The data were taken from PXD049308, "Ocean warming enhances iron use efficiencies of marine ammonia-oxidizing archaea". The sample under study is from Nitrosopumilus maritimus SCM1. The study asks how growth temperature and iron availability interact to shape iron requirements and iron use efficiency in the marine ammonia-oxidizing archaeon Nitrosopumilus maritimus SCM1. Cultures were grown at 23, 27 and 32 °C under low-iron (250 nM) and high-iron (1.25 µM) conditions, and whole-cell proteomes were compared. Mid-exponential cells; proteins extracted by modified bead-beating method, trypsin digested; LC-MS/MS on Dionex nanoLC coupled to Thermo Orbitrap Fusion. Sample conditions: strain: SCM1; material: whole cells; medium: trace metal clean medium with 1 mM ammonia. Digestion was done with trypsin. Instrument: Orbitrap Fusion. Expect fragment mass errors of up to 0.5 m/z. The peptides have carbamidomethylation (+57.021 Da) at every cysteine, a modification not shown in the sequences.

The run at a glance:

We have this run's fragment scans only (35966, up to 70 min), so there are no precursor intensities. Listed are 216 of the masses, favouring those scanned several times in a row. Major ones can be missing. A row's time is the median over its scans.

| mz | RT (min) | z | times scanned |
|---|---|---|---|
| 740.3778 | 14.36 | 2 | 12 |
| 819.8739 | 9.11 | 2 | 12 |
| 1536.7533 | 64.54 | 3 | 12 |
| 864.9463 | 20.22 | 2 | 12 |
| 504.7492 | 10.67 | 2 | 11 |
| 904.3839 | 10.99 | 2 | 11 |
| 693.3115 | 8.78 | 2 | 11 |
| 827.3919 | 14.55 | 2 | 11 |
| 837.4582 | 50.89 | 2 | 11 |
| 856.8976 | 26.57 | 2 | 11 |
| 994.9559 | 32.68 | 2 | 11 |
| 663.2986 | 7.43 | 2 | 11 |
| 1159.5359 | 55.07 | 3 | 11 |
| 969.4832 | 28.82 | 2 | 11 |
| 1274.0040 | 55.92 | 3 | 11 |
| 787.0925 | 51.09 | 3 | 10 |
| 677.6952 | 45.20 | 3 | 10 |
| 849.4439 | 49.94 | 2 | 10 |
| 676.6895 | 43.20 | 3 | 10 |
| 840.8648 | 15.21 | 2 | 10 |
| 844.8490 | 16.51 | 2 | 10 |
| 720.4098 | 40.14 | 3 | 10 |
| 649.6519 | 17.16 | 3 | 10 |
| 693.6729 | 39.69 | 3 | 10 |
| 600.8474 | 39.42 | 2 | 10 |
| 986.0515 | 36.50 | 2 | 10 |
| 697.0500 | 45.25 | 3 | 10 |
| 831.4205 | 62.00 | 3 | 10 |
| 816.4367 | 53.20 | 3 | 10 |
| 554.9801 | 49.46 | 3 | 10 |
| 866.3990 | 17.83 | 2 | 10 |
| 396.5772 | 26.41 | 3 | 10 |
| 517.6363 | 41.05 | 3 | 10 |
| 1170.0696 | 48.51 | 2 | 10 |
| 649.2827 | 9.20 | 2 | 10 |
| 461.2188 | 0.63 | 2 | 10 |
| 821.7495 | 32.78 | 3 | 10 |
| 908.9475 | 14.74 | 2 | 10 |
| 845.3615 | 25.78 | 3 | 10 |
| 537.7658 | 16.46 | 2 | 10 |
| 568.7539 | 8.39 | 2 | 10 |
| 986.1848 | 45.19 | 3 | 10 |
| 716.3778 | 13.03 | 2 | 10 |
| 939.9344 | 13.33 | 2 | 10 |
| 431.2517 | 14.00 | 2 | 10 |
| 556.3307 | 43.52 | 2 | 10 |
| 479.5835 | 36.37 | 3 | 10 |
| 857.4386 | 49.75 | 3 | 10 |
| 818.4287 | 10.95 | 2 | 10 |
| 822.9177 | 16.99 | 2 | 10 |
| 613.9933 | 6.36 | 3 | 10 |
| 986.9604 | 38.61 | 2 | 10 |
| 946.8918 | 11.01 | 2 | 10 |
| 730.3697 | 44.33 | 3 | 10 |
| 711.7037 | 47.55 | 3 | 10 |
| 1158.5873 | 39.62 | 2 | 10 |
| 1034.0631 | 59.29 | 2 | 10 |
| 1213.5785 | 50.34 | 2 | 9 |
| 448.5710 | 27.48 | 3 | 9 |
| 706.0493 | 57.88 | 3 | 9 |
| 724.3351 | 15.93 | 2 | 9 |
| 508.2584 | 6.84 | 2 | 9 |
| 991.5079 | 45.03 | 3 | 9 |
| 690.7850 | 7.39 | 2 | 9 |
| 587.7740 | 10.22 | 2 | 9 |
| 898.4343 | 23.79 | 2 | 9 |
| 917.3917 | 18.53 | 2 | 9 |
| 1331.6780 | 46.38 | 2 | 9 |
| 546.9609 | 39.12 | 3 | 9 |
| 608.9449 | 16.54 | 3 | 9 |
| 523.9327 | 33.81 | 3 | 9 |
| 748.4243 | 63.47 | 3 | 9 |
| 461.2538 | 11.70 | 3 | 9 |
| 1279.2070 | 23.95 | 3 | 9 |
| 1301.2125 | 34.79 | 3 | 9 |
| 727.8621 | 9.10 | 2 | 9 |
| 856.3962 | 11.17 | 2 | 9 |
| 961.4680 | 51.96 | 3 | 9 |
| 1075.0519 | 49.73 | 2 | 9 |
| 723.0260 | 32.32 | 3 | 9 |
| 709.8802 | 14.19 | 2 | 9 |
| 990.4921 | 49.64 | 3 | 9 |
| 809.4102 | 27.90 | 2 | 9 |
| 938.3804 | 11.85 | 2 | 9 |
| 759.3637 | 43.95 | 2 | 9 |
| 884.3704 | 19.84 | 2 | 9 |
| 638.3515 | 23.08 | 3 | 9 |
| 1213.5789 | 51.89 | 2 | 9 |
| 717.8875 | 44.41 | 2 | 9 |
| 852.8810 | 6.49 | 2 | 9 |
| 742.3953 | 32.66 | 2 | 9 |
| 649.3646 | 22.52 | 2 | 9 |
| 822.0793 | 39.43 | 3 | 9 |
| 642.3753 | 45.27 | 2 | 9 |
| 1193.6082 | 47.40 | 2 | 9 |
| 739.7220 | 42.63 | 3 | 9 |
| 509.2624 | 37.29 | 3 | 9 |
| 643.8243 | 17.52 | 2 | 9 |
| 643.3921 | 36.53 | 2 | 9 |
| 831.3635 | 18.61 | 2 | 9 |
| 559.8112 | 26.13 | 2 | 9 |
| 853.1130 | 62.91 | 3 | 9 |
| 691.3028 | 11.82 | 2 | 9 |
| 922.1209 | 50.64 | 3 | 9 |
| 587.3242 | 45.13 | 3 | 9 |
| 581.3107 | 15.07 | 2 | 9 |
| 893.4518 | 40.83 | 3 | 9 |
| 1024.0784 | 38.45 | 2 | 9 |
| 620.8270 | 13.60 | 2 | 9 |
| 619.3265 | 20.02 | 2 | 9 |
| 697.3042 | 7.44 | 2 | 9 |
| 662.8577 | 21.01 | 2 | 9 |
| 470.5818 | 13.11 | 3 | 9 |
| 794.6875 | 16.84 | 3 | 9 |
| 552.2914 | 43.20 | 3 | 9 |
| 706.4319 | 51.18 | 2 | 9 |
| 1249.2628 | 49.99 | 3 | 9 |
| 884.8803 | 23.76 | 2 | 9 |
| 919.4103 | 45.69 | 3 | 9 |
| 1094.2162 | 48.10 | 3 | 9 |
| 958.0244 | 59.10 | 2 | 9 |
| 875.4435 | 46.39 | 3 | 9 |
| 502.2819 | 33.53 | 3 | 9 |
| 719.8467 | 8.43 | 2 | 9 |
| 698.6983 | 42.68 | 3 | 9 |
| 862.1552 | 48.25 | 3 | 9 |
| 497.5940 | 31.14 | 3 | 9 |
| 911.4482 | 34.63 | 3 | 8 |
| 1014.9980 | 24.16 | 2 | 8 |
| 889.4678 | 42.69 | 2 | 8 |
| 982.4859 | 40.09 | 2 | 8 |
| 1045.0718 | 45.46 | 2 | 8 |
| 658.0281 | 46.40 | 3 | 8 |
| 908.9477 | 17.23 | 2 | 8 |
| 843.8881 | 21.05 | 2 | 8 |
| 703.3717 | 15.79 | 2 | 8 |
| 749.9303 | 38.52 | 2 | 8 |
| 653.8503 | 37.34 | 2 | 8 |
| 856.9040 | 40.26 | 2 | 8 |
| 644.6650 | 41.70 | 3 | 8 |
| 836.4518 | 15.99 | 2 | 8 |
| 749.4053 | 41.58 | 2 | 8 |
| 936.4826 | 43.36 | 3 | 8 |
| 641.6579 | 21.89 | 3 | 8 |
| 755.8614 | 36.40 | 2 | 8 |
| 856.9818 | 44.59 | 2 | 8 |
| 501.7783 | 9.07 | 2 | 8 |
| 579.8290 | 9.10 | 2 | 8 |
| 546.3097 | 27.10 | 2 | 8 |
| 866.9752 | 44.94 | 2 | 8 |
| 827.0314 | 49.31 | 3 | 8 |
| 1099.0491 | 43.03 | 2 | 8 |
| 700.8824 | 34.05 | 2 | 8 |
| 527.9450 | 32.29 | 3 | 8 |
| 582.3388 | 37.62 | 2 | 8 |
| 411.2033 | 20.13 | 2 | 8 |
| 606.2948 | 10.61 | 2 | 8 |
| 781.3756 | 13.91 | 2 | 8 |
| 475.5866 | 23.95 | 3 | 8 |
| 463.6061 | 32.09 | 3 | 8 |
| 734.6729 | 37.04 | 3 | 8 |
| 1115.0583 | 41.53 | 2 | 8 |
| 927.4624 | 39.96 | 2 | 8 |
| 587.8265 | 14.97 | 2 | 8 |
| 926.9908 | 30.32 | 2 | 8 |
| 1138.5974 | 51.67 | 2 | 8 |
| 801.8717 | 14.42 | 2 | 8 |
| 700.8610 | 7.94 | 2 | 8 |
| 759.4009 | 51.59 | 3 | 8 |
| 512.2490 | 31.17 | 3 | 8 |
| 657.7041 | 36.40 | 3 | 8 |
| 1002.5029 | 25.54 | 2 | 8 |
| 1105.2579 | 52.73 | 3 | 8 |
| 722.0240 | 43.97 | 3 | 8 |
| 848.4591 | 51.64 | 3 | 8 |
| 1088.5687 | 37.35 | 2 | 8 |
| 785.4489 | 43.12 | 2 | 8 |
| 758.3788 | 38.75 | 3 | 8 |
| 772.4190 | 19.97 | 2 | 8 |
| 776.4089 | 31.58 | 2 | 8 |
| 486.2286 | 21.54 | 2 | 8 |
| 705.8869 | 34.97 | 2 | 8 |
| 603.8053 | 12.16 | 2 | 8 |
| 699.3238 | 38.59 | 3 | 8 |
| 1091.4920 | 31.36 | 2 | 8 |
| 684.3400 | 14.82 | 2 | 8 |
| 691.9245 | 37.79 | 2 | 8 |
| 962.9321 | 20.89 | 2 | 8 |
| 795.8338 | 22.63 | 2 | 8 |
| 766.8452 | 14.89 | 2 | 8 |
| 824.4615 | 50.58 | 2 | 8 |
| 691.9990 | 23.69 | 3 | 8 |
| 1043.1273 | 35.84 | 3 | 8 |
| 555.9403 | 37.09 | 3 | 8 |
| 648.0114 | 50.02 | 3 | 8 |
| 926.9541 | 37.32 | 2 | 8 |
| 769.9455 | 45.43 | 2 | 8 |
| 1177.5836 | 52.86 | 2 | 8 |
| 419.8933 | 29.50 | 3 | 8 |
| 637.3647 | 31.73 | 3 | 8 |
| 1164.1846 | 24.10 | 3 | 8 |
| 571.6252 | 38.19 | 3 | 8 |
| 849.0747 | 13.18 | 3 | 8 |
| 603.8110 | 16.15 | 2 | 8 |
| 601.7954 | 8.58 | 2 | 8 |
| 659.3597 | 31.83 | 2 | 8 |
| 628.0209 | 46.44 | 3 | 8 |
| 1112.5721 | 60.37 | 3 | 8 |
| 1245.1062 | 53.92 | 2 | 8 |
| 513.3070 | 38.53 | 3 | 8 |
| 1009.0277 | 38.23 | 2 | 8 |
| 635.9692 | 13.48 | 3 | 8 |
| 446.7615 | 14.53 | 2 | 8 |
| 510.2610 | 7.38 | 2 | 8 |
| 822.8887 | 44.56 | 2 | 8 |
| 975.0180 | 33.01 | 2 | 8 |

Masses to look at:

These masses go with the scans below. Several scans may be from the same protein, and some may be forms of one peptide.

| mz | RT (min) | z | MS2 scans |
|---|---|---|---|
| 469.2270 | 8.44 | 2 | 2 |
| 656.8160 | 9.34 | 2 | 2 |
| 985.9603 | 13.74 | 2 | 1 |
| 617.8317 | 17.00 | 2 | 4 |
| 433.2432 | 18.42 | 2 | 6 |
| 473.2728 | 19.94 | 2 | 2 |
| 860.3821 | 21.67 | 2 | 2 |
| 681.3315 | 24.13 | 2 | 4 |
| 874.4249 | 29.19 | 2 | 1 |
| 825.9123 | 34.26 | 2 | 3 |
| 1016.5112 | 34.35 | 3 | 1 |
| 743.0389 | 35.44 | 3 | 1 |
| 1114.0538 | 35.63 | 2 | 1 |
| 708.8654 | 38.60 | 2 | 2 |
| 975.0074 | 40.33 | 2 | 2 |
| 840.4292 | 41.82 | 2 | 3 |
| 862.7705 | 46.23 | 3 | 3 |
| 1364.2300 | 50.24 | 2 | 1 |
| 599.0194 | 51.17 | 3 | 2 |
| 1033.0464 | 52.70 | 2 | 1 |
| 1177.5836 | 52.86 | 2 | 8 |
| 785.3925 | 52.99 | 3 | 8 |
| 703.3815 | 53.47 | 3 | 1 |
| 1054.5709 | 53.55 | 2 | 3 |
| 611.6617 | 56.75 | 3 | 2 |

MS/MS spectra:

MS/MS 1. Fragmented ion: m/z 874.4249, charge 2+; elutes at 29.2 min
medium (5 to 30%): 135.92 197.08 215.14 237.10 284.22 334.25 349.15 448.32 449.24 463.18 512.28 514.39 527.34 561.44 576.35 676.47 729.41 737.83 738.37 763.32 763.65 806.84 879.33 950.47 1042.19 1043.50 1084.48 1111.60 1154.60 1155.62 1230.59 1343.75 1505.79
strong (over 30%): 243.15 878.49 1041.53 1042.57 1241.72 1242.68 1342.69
Hits:
- LEYTSIYDSDIVSSR [0.99]
Labelled peaks:
y9: 1041.53
y11: 1241.72
y11 iso1: 1242.68
b2: 243.15
y8: 878.49
y12: 1342.69
y5: 561.44
y12 iso1: 1343.75
y7: 763.32
y8 iso1: 879.33
y10: 1154.60
y3: 349.15
b5-H2O: 576.35
a2: 215.14
y4: 448.32
y13: 1505.79
y6: 676.47
y9-H2O²⁺: 512.28

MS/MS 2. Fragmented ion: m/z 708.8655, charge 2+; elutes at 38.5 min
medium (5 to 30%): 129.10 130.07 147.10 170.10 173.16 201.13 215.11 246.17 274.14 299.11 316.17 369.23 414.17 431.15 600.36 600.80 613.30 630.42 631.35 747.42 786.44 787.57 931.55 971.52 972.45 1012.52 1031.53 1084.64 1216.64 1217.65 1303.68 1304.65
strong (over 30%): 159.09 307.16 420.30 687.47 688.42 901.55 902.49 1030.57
Hits:
- LSWEDVGPILCK [0.99]
Labelled peaks:
y6: 687.47
y8: 901.55
immonium W: 159.09
y9: 1030.57
y6 iso1: 688.42
y3: 420.30
y2: 307.16
y8 iso1: 902.49
y7: 786.44
y9 iso1: 1031.53
y5: 630.42
b3-H2O: 369.23
y10: 1216.64
b5: 631.35
y11: 1303.68
y9-H2O: 1012.52
y7 iso1: 787.57
y1: 147.10
b2: 201.13
y11 iso1: 1304.65
y10 iso1: 1217.65
b5-H2O: 613.30
a2: 173.16
y1-H2O: 129.10

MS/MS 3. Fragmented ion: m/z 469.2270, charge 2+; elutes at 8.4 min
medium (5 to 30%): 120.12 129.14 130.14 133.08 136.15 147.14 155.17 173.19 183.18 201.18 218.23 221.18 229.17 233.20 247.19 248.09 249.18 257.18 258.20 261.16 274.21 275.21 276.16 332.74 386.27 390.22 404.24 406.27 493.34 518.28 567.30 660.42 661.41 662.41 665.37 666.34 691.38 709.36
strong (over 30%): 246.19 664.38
Hits:
- CLPYEQK [0.99]
Labelled peaks:
a2: 246.19
y5: 664.38
y5 iso1: 665.37
a1: 133.08
y1-H2O: 129.14
y2-NH3: 258.20
y2: 275.21
y3-H2O: 386.27
y1: 147.14
y4: 567.30
y5²⁺: 332.74
b2: 274.21
y3: 404.24
immonium Y: 136.15

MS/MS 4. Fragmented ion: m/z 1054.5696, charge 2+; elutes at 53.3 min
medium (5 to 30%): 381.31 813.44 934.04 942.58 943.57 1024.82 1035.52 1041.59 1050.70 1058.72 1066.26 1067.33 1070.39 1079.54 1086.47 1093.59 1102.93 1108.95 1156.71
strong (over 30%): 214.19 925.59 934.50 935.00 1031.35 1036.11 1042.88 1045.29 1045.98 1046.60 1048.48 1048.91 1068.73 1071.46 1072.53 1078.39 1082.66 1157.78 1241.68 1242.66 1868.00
Hits:
- QIPLTSNLSLVEGDLFFSK [0.90]
Labelled peaks:
a2: 214.19
y11: 1241.68
precursor-H2O²⁺: 1045.98
y11 iso1: 1242.66
y9: 1041.59
y8: 942.58
y17²⁺: 934.04
y7: 813.44
y3: 381.31
b10-NH3: 1050.70

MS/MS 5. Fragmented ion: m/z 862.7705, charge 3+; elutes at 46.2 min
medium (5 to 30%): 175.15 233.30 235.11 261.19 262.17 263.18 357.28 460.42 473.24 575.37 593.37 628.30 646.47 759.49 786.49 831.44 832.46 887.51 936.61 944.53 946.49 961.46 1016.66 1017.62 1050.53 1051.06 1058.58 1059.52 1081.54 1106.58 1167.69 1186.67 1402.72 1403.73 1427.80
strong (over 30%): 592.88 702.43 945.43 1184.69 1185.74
Hits:
- LQHSSMFNITNEPAEQLADSLIK [0.99]
Labelled peaks:
y11: 1184.69
y11 iso1: 1185.74
y11²⁺: 592.88
b8: 945.43
b7: 831.44
y6: 646.47
b9: 1058.58
b8 iso1: 946.49
y9: 1016.66
b12: 1402.72
b9 iso1: 1059.52
y4: 460.42
y7: 759.49
y8: 887.51
b7 iso1: 832.46
y5: 575.37
b11-H2O²⁺ or y6-H2O: 628.30
b12 iso1: 1403.73
y13: 1427.80
y11-NH3: 1167.69
b8²⁺: 473.24

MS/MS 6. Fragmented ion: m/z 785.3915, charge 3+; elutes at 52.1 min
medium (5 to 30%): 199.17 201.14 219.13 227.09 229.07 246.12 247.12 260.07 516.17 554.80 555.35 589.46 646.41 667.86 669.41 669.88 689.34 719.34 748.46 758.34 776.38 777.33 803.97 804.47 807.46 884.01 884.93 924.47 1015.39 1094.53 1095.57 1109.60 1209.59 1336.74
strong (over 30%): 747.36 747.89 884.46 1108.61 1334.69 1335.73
Hits:
- NSMSSSISIIPEPSMFFQPVR [0.60]
Labelled peaks:
y11: 1334.69
y9: 1108.61
y11 iso1: 1335.73
y9²⁺: 554.80
y9 iso1: 1109.60
b8-H2O or y6-NH3: 776.38
y11²⁺: 667.86
y5: 646.41
y7: 924.47
b7-H2O: 689.34

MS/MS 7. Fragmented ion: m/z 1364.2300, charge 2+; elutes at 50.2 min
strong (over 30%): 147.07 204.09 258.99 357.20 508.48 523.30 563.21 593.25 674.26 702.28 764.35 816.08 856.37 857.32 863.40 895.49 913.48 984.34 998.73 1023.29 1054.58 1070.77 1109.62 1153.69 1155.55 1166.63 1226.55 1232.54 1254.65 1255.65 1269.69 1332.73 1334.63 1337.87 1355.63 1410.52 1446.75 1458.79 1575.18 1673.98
Hits:
- KLDELGVDAIEAGFPVISEGELQAVK [0.60]
Labelled peaks:
b14: 1458.79
b10: 1054.58
a9: 913.48
y1: 147.07
b3: 357.20
b12: 1254.65
b11-NH3: 1166.63
y12: 1269.69
y16: 1673.98

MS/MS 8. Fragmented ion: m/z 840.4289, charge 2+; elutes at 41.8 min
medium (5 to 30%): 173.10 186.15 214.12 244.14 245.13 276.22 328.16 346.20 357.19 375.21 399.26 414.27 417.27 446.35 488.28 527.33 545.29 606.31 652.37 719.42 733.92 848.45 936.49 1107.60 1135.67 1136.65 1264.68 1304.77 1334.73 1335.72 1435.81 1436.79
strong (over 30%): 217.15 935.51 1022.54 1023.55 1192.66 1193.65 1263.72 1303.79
Hits:
- MITAAGLSSEICGLTR [0.99]
Labelled peaks:
y11: 1192.66
y9: 1022.54
y12: 1263.72
y11 iso1: 1193.65
a2: 217.15
y8: 935.51
y9 iso1: 1023.55
y10: 1135.67
y14: 1435.81
y13: 1334.73
y12 iso1: 1264.68
b2: 245.13
y6: 719.42
b4-H2O: 399.26
b3: 346.20
y5: 606.31
b6: 545.29
b6-H2O: 527.33
y7: 848.45
y10 iso1: 1136.65
b3-H2O: 328.16
y14 iso1: 1436.79
y13 iso1: 1335.72
y8 iso1: 936.49
y4: 446.35
b4: 417.27
y2: 276.22
b5: 488.28

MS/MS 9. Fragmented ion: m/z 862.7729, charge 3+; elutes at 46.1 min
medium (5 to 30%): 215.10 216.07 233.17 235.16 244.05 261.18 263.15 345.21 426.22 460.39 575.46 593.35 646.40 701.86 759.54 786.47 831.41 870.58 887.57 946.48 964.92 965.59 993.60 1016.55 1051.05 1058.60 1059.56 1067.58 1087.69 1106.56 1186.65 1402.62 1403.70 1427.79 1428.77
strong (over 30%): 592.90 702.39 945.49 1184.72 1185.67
The same precursor as scan 5 and at about the same time. Recurring here: scan 5's y5, y6, y7, y8, y9, y11, y11²⁺ and y13.
Hits:
- LQHSSMFNITNEPAEQLADSLIK [0.99]
Labelled peaks:
y11: 1184.72
y11 iso1: 1185.67
y11²⁺: 592.90
b8: 945.49
y7: 759.54
b12: 1402.62
b7: 831.41
y8: 887.57
b8 iso1: 946.48
y9: 1016.55
b9: 1058.60
y10: 1087.69
y6: 646.40
b12²⁺: 701.86
y13: 1427.79
y4: 460.39
b12 iso1: 1403.70
b9 iso1: 1059.56
y5: 575.46
y13 iso1: 1428.77
y8-NH3: 870.58

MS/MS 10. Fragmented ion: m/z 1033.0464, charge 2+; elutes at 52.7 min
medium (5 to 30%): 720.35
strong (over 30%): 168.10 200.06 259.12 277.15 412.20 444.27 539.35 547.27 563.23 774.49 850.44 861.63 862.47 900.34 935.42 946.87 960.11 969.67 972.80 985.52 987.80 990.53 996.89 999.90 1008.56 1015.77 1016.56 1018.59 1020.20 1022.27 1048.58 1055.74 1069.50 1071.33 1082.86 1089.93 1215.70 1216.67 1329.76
Hits:
- YLSQMNIPVWIYLPAEK [0.90]
Labelled peaks:
y10: 1215.70
y10 iso1: 1216.67
y4: 444.27
b2: 277.15
b7: 850.44
y6 or b6-NH3: 720.35

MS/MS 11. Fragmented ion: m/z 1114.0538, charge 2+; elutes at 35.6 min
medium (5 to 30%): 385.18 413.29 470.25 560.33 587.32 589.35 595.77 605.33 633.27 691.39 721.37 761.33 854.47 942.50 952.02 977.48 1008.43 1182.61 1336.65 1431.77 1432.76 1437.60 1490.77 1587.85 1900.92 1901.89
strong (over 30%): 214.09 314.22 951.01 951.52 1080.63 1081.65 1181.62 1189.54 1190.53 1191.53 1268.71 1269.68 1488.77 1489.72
Hits:
- VNIPDTVGYSTPEYMAQITK [0.99]
Labelled peaks:
y13: 1488.77
y13 iso1: 1489.72
b2: 214.09
y11: 1268.71
y9: 1080.63
y17²⁺: 951.01
y9 iso1: 1081.65
y11 iso1: 1269.68
y10: 1181.62
y17 iso1: 1901.89
y10 iso1: 1182.61
y5: 560.33
y6: 691.39
y17: 1900.92
y12: 1431.77
y14: 1587.85
b9-NH3: 942.50
y12 iso1: 1432.76
y7: 854.47
b7-H2O: 721.37

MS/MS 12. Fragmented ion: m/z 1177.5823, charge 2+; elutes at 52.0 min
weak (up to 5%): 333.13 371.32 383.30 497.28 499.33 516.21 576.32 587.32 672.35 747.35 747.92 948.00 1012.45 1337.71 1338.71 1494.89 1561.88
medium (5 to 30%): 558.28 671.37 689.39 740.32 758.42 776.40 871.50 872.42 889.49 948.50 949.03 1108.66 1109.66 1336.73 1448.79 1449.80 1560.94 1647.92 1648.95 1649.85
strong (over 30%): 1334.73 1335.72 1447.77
Hits:
- NSMSSSISIIPEPSMFFQPVR [0.90]
Labelled peaks:
y11: 1334.73
y11 iso1: 1335.72
y12: 1447.77
y12 iso1: 1448.79
y14: 1647.92
y9: 1108.66
y14 iso1: 1648.95
b8-H2O: 776.40
y9 iso1: 1109.66
b9-H2O: 889.49
y13: 1560.94
b7-H2O: 689.39
y3: 371.32
b3: 333.13
y4: 499.33
b6-H2O: 576.32

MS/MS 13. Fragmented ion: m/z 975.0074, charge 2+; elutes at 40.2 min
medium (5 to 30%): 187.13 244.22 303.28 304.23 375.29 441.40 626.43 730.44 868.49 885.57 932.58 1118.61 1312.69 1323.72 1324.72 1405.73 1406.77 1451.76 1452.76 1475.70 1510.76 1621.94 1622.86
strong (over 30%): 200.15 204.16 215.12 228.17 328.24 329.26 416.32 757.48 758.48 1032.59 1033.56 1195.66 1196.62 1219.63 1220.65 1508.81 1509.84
Hits:
- DVIIGGAQYFQPEDIVGK [0.99]
Labelled peaks:
y7: 757.48
b3: 328.24
b2: 215.12
y14: 1508.81
y7 iso1: 758.48
y9: 1032.59
y4: 416.32
y2: 204.16
y9 iso1: 1033.56
y10: 1195.66
y3: 303.28
y13: 1451.76
a2 or y2-NH3: 187.13
y8: 885.57
y15: 1621.94
y15 iso1: 1622.86
y11: 1323.72
b7: 626.43
b4: 441.40

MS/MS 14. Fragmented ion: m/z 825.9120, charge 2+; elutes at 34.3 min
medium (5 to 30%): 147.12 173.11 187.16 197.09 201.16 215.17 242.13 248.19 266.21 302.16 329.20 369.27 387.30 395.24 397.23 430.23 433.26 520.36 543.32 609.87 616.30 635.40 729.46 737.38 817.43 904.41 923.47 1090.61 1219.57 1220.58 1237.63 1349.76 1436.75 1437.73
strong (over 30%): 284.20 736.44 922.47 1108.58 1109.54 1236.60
Hits:
- ITSLQWWTDSNATK [0.99]
Labelled peaks:
y9: 1108.58
y8: 922.47
y7: 736.44
y9 iso1: 1109.54
b3-H2O: 284.20
y10: 1236.60
y8 iso1: 923.47
y10-NH3: 1219.57
y5: 520.36
y12: 1436.75
b2: 215.17
y6: 635.40
y10 iso1: 1237.63
a2: 187.16
b3: 302.16
y12 iso1: 1437.73
b4-H2O: 397.23
b5: 543.32
y7 iso1: 737.38
a4: 387.30
b6: 729.46
y10-NH3 iso1: 1220.58
y10-H2O²⁺: 609.87
y2: 248.19
y8-H2O: 904.41
y11: 1349.76
b2-H2O: 197.09
y1: 147.12
y9-H2O: 1090.61
y4: 433.26

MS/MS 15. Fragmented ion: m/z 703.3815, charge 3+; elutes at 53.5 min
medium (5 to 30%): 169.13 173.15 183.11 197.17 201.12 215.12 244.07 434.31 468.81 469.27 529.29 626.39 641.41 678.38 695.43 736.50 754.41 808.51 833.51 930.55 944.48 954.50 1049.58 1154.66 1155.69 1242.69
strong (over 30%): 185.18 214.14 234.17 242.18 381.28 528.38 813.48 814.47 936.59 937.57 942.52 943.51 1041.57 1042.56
The same neutral mass as scan 4, in a different charge state and at about the same time. The peaks in common include scan 4's y3, y7, y8 and y9.
Hits:
- QIPLTSNLSLVEGDLFFSK [0.99]
Labelled peaks:
y8: 942.52
y9: 1041.57
a2: 214.14
y7: 813.48
y8 iso1: 943.51
y7 iso1: 814.47
y9 iso1: 1042.56
b9-H2O: 936.59
y3: 381.28
y2: 234.17
y4: 528.38
b2: 242.18
b9-H2O iso1: 937.57
b9: 954.50
y5: 641.41
y10: 1154.66
b7-H2O: 736.50
b7: 754.41
b4-H2O or b8²⁺: 434.31
b9-H2O²⁺: 468.81
y10 iso1: 1155.69
b10-H2O: 1049.58

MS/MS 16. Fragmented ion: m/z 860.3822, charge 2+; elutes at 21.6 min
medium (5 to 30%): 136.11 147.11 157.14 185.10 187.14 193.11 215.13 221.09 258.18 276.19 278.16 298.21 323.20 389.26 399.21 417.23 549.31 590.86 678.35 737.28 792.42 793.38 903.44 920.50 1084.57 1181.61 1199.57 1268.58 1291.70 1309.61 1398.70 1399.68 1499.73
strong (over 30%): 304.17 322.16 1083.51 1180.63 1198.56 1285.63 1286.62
Hits:
- GYTLSDYQNECLEK [0.99]
Labelled peaks:
y10: 1285.63
y9: 1198.56
b3: 322.16
y10 iso1: 1286.62
y8: 1083.51
b3-H2O: 304.17
a2: 193.11
y6: 792.42
y7: 920.50
y4: 549.31
b2: 221.09
y11: 1398.70
y3: 389.26
b4-H2O: 417.23
y9 iso1: 1199.57
y2: 276.19
immonium Y: 136.11
y8 iso1: 1084.57
y10-NH3: 1268.58
y9-H2O²⁺: 590.86
y5: 678.35
y12: 1499.73
y7-NH3: 903.44
y11 iso1: 1399.68
y1: 147.11
y2-H2O: 258.18
y6 iso1: 793.38

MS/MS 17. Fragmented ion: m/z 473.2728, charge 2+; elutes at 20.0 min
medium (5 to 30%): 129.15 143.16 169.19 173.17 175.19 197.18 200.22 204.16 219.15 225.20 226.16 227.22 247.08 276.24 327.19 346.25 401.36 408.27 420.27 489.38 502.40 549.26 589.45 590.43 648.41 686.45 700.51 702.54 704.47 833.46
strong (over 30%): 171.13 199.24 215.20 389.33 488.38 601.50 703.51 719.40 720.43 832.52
Hits:
- ELNSLLTR [0.99]
Labelled peaks:
y6: 703.51
y3: 389.33
a2: 215.20
y5: 589.45
y1: 175.19
y2: 276.24
y4: 502.40
y6 iso1: 704.47
b2-H2O: 225.20
y6-NH3: 686.45
y5 iso1: 590.43

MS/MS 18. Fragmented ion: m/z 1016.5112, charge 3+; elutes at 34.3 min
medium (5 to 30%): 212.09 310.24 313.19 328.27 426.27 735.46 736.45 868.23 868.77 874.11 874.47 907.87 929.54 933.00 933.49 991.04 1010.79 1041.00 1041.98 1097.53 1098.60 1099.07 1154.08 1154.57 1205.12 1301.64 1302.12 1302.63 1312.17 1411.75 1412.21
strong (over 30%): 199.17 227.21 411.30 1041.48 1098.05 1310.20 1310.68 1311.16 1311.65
Hits:
- ILTTPNTIITDGNAANGPTHFYPNTEFK [0.90]
Labelled peaks:
y24²⁺: 1310.20
b2: 227.21
a2: 199.17
b4-H2O: 411.30
y6: 735.46
y20²⁺: 1097.53
b18-H2O²⁺ or y24³⁺: 874.11
y17²⁺: 933.00
y19²⁺: 1041.00
b3-H2O: 310.24
y25³⁺: 907.87
y21²⁺: 1154.08
precursor-H2O³⁺: 1010.79
y3²⁺: 212.09
b3: 328.27
y6 iso1: 736.45

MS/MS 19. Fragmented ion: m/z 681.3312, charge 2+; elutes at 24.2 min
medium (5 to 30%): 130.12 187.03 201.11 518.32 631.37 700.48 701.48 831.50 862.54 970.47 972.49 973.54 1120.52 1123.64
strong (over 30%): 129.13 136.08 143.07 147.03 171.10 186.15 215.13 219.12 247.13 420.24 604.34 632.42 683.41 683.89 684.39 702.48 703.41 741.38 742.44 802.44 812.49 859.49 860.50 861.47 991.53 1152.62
Hits:
- QIM[+15.9949]AECLVPER [0.90]
Labelled peaks:
y8: 973.54
y9: 1120.52

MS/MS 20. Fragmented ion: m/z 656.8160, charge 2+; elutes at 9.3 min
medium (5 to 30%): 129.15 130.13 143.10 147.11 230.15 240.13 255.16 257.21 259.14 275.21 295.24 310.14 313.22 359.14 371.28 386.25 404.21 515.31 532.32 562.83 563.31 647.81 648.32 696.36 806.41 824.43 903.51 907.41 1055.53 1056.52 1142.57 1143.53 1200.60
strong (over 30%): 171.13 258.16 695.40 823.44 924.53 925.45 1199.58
Hits:
- LGSMTQYQEQK [0.99]
Labelled peaks:
y7: 924.53
b3: 258.16
y5: 695.40
y10: 1199.58
y7 iso1: 925.45
y6: 823.44
b2: 171.13
b4-H2O: 371.28
y4: 532.32
b3-H2O: 240.13
y9-H2O²⁺: 562.83
y6-NH3: 806.41
y9: 1142.57
y10 iso1: 1200.60
y8: 1055.53
y3: 404.21
y3-H2O: 386.25
y5 iso1: 696.36
y6 iso1: 824.43
y2: 275.21
y1: 147.11
y1-H2O: 129.15
a2: 143.10
a3: 230.15
y9 iso1: 1143.53
y4-NH3: 515.31
y7-NH3: 907.41
precursor-H2O²⁺: 647.81
y8 iso1: 1056.52
y2-H2O: 257.21

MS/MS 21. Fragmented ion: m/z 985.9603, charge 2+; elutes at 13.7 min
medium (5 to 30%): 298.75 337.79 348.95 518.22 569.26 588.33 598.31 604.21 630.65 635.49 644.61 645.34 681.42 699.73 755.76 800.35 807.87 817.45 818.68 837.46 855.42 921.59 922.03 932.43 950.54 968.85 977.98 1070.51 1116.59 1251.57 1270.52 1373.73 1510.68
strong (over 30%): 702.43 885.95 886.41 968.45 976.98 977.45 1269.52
Hits:
- EAPYHEQIADDPSSLGNK [0.99]
Labelled peaks:
y7: 702.43
y16²⁺: 885.95
precursor-H2O²⁺: 976.98
b11: 1269.52
b8: 968.45
y13: 1373.73
b11 iso1: 1270.52
y8: 817.45
b8-H2O: 950.54
y14: 1510.68
y5: 518.22
b5: 598.31
y11: 1116.59
b11-H2O: 1251.57
b11²⁺: 635.49
b7: 855.42
b7-H2O or y15²⁺: 837.46
y17²⁺: 921.59
y6-NH3: 588.33
y8-NH3: 800.35
y9: 932.43

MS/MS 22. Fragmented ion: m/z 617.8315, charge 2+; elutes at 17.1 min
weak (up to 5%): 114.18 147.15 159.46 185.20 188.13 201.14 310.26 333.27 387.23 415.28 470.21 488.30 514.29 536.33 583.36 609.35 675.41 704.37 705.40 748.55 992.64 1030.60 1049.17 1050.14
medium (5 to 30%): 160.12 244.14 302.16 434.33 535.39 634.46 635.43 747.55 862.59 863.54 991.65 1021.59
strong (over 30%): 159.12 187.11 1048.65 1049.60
Hits:
- SVGEDIVTTSVK [0.99]
Labelled peaks:
a2: 159.12
y10: 1048.65
b2: 187.11
y8: 862.59
y6: 634.46
y5: 535.39
y7: 747.55
y8 iso1: 863.54
b3: 244.14
y9: 991.65
y6 iso1: 635.43
y4: 434.33
y3: 333.27
y5 iso1: 536.33
y7 iso1: 748.55
b5-H2O: 470.21
y10-H2O: 1030.60
y9 iso1: 992.64
b5: 488.30
b6-H2O: 583.36
y1: 147.15

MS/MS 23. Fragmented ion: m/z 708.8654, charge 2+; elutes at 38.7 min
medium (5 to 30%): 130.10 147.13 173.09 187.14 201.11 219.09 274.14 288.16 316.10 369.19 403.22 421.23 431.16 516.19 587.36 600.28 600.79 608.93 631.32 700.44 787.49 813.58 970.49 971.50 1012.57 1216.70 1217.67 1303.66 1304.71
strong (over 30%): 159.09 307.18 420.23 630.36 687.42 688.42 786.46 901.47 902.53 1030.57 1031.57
Same precursor as scan 2 and at about the same time. The peaks in common include that scan's y3, y5, y6, y7, y8, y9, y10 and y11.
Hits:
- LSWEDVGPILCK [0.99]
Labelled peaks:
y6: 687.42
y8: 901.47
immonium W: 159.09
y9: 1030.57
y3: 420.23
y9 iso1: 1031.57
y6 iso1: 688.42
y2: 307.18
y8 iso1: 902.53
y7: 786.46
y5: 630.36
a2: 173.09
b3-H2O: 369.19
y10: 1216.70
y11: 1303.66
b5: 631.32
y10²⁺: 608.93
y1-NH3: 130.10
y1: 147.13
b2: 201.11
y9-H2O: 1012.57
y11 iso1: 1304.71
y10 iso1: 1217.67
y3 iso1: 421.23
b4: 516.19
y3-NH3: 403.22

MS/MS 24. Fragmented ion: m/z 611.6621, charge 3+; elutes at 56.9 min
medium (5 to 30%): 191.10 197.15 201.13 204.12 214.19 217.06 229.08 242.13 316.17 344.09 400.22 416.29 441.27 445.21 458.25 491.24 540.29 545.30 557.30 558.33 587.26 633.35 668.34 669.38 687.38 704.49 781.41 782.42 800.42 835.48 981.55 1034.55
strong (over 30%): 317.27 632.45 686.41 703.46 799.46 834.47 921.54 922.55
Hits:
- QITDVELLSMASEVLGK [0.99]
Labelled peaks:
y9: 921.54
y7: 703.46
b6: 686.41
y6: 632.45
y8: 834.47
b7: 799.46
y9 iso1: 922.55
y3: 317.27
y7 iso1: 704.49
b7-H2O: 781.41
b6-H2O: 668.34
y2: 204.12
b7 iso1: 800.42
y4: 416.29
b9-H2O: 981.55
b6 iso1: 687.38
b5-NH3: 540.29
b5: 557.30
y8 iso1: 835.48
b4-NH3: 441.27
y6 iso1: 633.35
y10: 1034.55
b4: 458.25
y5: 545.30
a2: 214.19
b2: 242.13

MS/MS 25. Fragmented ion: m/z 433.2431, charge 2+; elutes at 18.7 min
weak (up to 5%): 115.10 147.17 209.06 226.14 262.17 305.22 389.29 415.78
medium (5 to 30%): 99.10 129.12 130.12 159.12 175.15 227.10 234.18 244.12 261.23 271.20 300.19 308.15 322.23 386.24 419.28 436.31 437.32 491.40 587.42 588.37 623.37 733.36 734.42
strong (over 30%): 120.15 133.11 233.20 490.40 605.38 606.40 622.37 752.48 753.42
Hits:
- IFDTTLR [0.95]
Labelled peaks:
y5: 605.38
y6: 752.48
immonium F: 120.15
y4: 490.40
a2: 233.20
y5 iso1: 606.40
y6 iso1: 753.42
y1: 175.15
y4 iso1: 491.40
y5-NH3: 588.37
y5-H2O: 587.42
y6-H2O: 734.42
y2-NH3: 271.20
b2: 261.23
y3: 389.29

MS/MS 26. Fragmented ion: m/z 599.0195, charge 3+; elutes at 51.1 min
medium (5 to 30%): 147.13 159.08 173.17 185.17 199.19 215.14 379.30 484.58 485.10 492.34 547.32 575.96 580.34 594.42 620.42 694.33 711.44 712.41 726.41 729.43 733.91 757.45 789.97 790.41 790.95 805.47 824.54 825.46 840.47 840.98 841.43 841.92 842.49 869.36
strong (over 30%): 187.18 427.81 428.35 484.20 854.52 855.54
Hits:
- TLGNIVMLVPPLAISEK [0.90]
Labelled peaks:
y8: 854.52
y8²⁺: 427.81
y8 iso1: 855.54
a2: 187.18
y7: 757.45
b8: 842.49
b7-NH3: 712.41
b2: 215.14
y7²⁺: 379.30
b7: 729.43
y1: 147.13
b7-H2O: 711.44
y5: 547.32
b6-H2O: 580.34

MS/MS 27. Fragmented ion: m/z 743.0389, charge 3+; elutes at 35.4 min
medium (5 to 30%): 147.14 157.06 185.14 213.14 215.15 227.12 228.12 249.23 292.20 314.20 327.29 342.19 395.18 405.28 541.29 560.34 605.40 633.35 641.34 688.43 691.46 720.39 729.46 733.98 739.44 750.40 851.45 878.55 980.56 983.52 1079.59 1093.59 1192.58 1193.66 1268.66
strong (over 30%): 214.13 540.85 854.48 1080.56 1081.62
Same neutral mass as scan 11, at another charge and at about the same time. Recurring here: that scan's b2, y5, y6, y7, y9 and y11.
Hits:
- VNIPDTVGYSTPEYMAQITK [0.99]
Labelled peaks:
y9: 1080.56
b2: 214.13
y9 iso1: 1081.62
y9²⁺: 540.85
y7: 854.48
y6: 691.46
y5: 560.34
b3: 327.29
y11: 1268.66
y8: 983.52
y1: 147.14
b7: 739.44

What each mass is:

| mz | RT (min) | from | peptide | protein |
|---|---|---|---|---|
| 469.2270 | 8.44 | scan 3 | CLPYEQK | 2-isopropylmalate synthase (A9A4I8) |
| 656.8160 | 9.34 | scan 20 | LGSMTQYQEQK | bioA |
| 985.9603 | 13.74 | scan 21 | EAPYHEQIADDPSSLGNK | Uncharacterized protein (A9A5P9) |
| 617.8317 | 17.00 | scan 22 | SVGEDIVTTSVK | 2-isopropylmalate synthase (A9A4I8) |
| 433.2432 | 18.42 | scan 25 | IFDTTLR | 2-isopropylmalate synthase (A9A4I8) |
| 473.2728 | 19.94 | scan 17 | ELNSLLTR | bioA |
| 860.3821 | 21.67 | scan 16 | GYTLSDYQNECLEK | bioA |
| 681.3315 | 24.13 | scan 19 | QIM[+15.9949]AECLVPER | Uncharacterized protein (A9A5P9) |
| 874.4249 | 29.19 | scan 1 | LEYTSIYDSDIVSSR | Uncharacterized protein (A9A5P9) |
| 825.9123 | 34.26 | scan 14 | ITSLQWWTDSNATK | Uncharacterized protein (A9A5P9) |
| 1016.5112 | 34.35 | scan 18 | ILTTPNTIITDGNAANGPTHFYPNTEFK | Uncharacterized protein (A9A5P9) |
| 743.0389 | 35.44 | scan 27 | VNIPDTVGYSTPEYMAQITK | 2-isopropylmalate synthase (A9A4I8) |
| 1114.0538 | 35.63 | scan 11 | VNIPDTVGYSTPEYMAQITK | 2-isopropylmalate synthase (A9A4I8) |
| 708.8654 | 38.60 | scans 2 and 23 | LSWEDVGPILCK | Uncharacterized protein (A9A5P9) |
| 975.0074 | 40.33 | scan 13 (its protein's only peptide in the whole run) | DVIIGGAQYFQPEDIVGK | tRNA-binding domain protein (A9A364) (rests on one peptide) |
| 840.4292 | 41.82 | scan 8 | MITAAGLSSEICGLTR | 2-isopropylmalate synthase (A9A4I8) |
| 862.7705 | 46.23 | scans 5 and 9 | LQHSSMFNITNEPAEQLADSLIK | bioA |
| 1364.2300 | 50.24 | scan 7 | KLDELGVDAIEAGFPVISEGELQAVK (uncertain) | 2-isopropylmalate synthase (A9A4I8), if the peptide is right |
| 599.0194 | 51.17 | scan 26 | TLGNIVMLVPPLAISEK | bioA |
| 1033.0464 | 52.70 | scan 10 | YLSQMNIPVWIYLPAEK | Uncharacterized protein (A9A5P9) |
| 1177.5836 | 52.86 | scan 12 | NSMSSSISIIPEPSMFFQPVR | Uncharacterized protein (A9A5P9) |
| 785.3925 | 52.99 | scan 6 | NSMSSSISIIPEPSMFFQPVR (uncertain) | Uncharacterized protein (A9A5P9), if the peptide is right |
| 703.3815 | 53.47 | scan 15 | QIPLTSNLSLVEGDLFFSK | Uncharacterized protein (A9A5P9) |
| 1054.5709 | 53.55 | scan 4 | QIPLTSNLSLVEGDLFFSK | Uncharacterized protein (A9A5P9) |
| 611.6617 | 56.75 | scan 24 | QITDVELLSMASEVLGK | 2-isopropylmalate synthase (A9A4I8) |

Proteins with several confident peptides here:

- Scans 1, 2, 4, 10, 12, 14, 15, 18, 19, 21 and 23: 9 peptides of Uncharacterized protein (Nmar_1158, A9A5P9). These scans cover residues 43-57, 103-130, 139-152, 154-164, 186-225, 278-295 and 349-377 of its 392 residues. Scan 6 may belong here too.
- Scans 3, 8, 11, 22, 24, 25 and 27: 6 peptides of 2-isopropylmalate synthase (Nmar_1070, A9A4I8). These scans cover residues 6-12, 59-74, 161-180, 241-247, 359-375 and 473-484 of its 505 residues. Scan 7 may belong here too.
- Scans 5, 9, 16, 17, 20 and 26: 5 peptides of Adenosylmethionine-8-amino-7-oxononanoate aminotransferase (bioA, A9A5K7). These scans cover residues 56-78, 165-178, 238-248 and 389-413 of its 426 residues.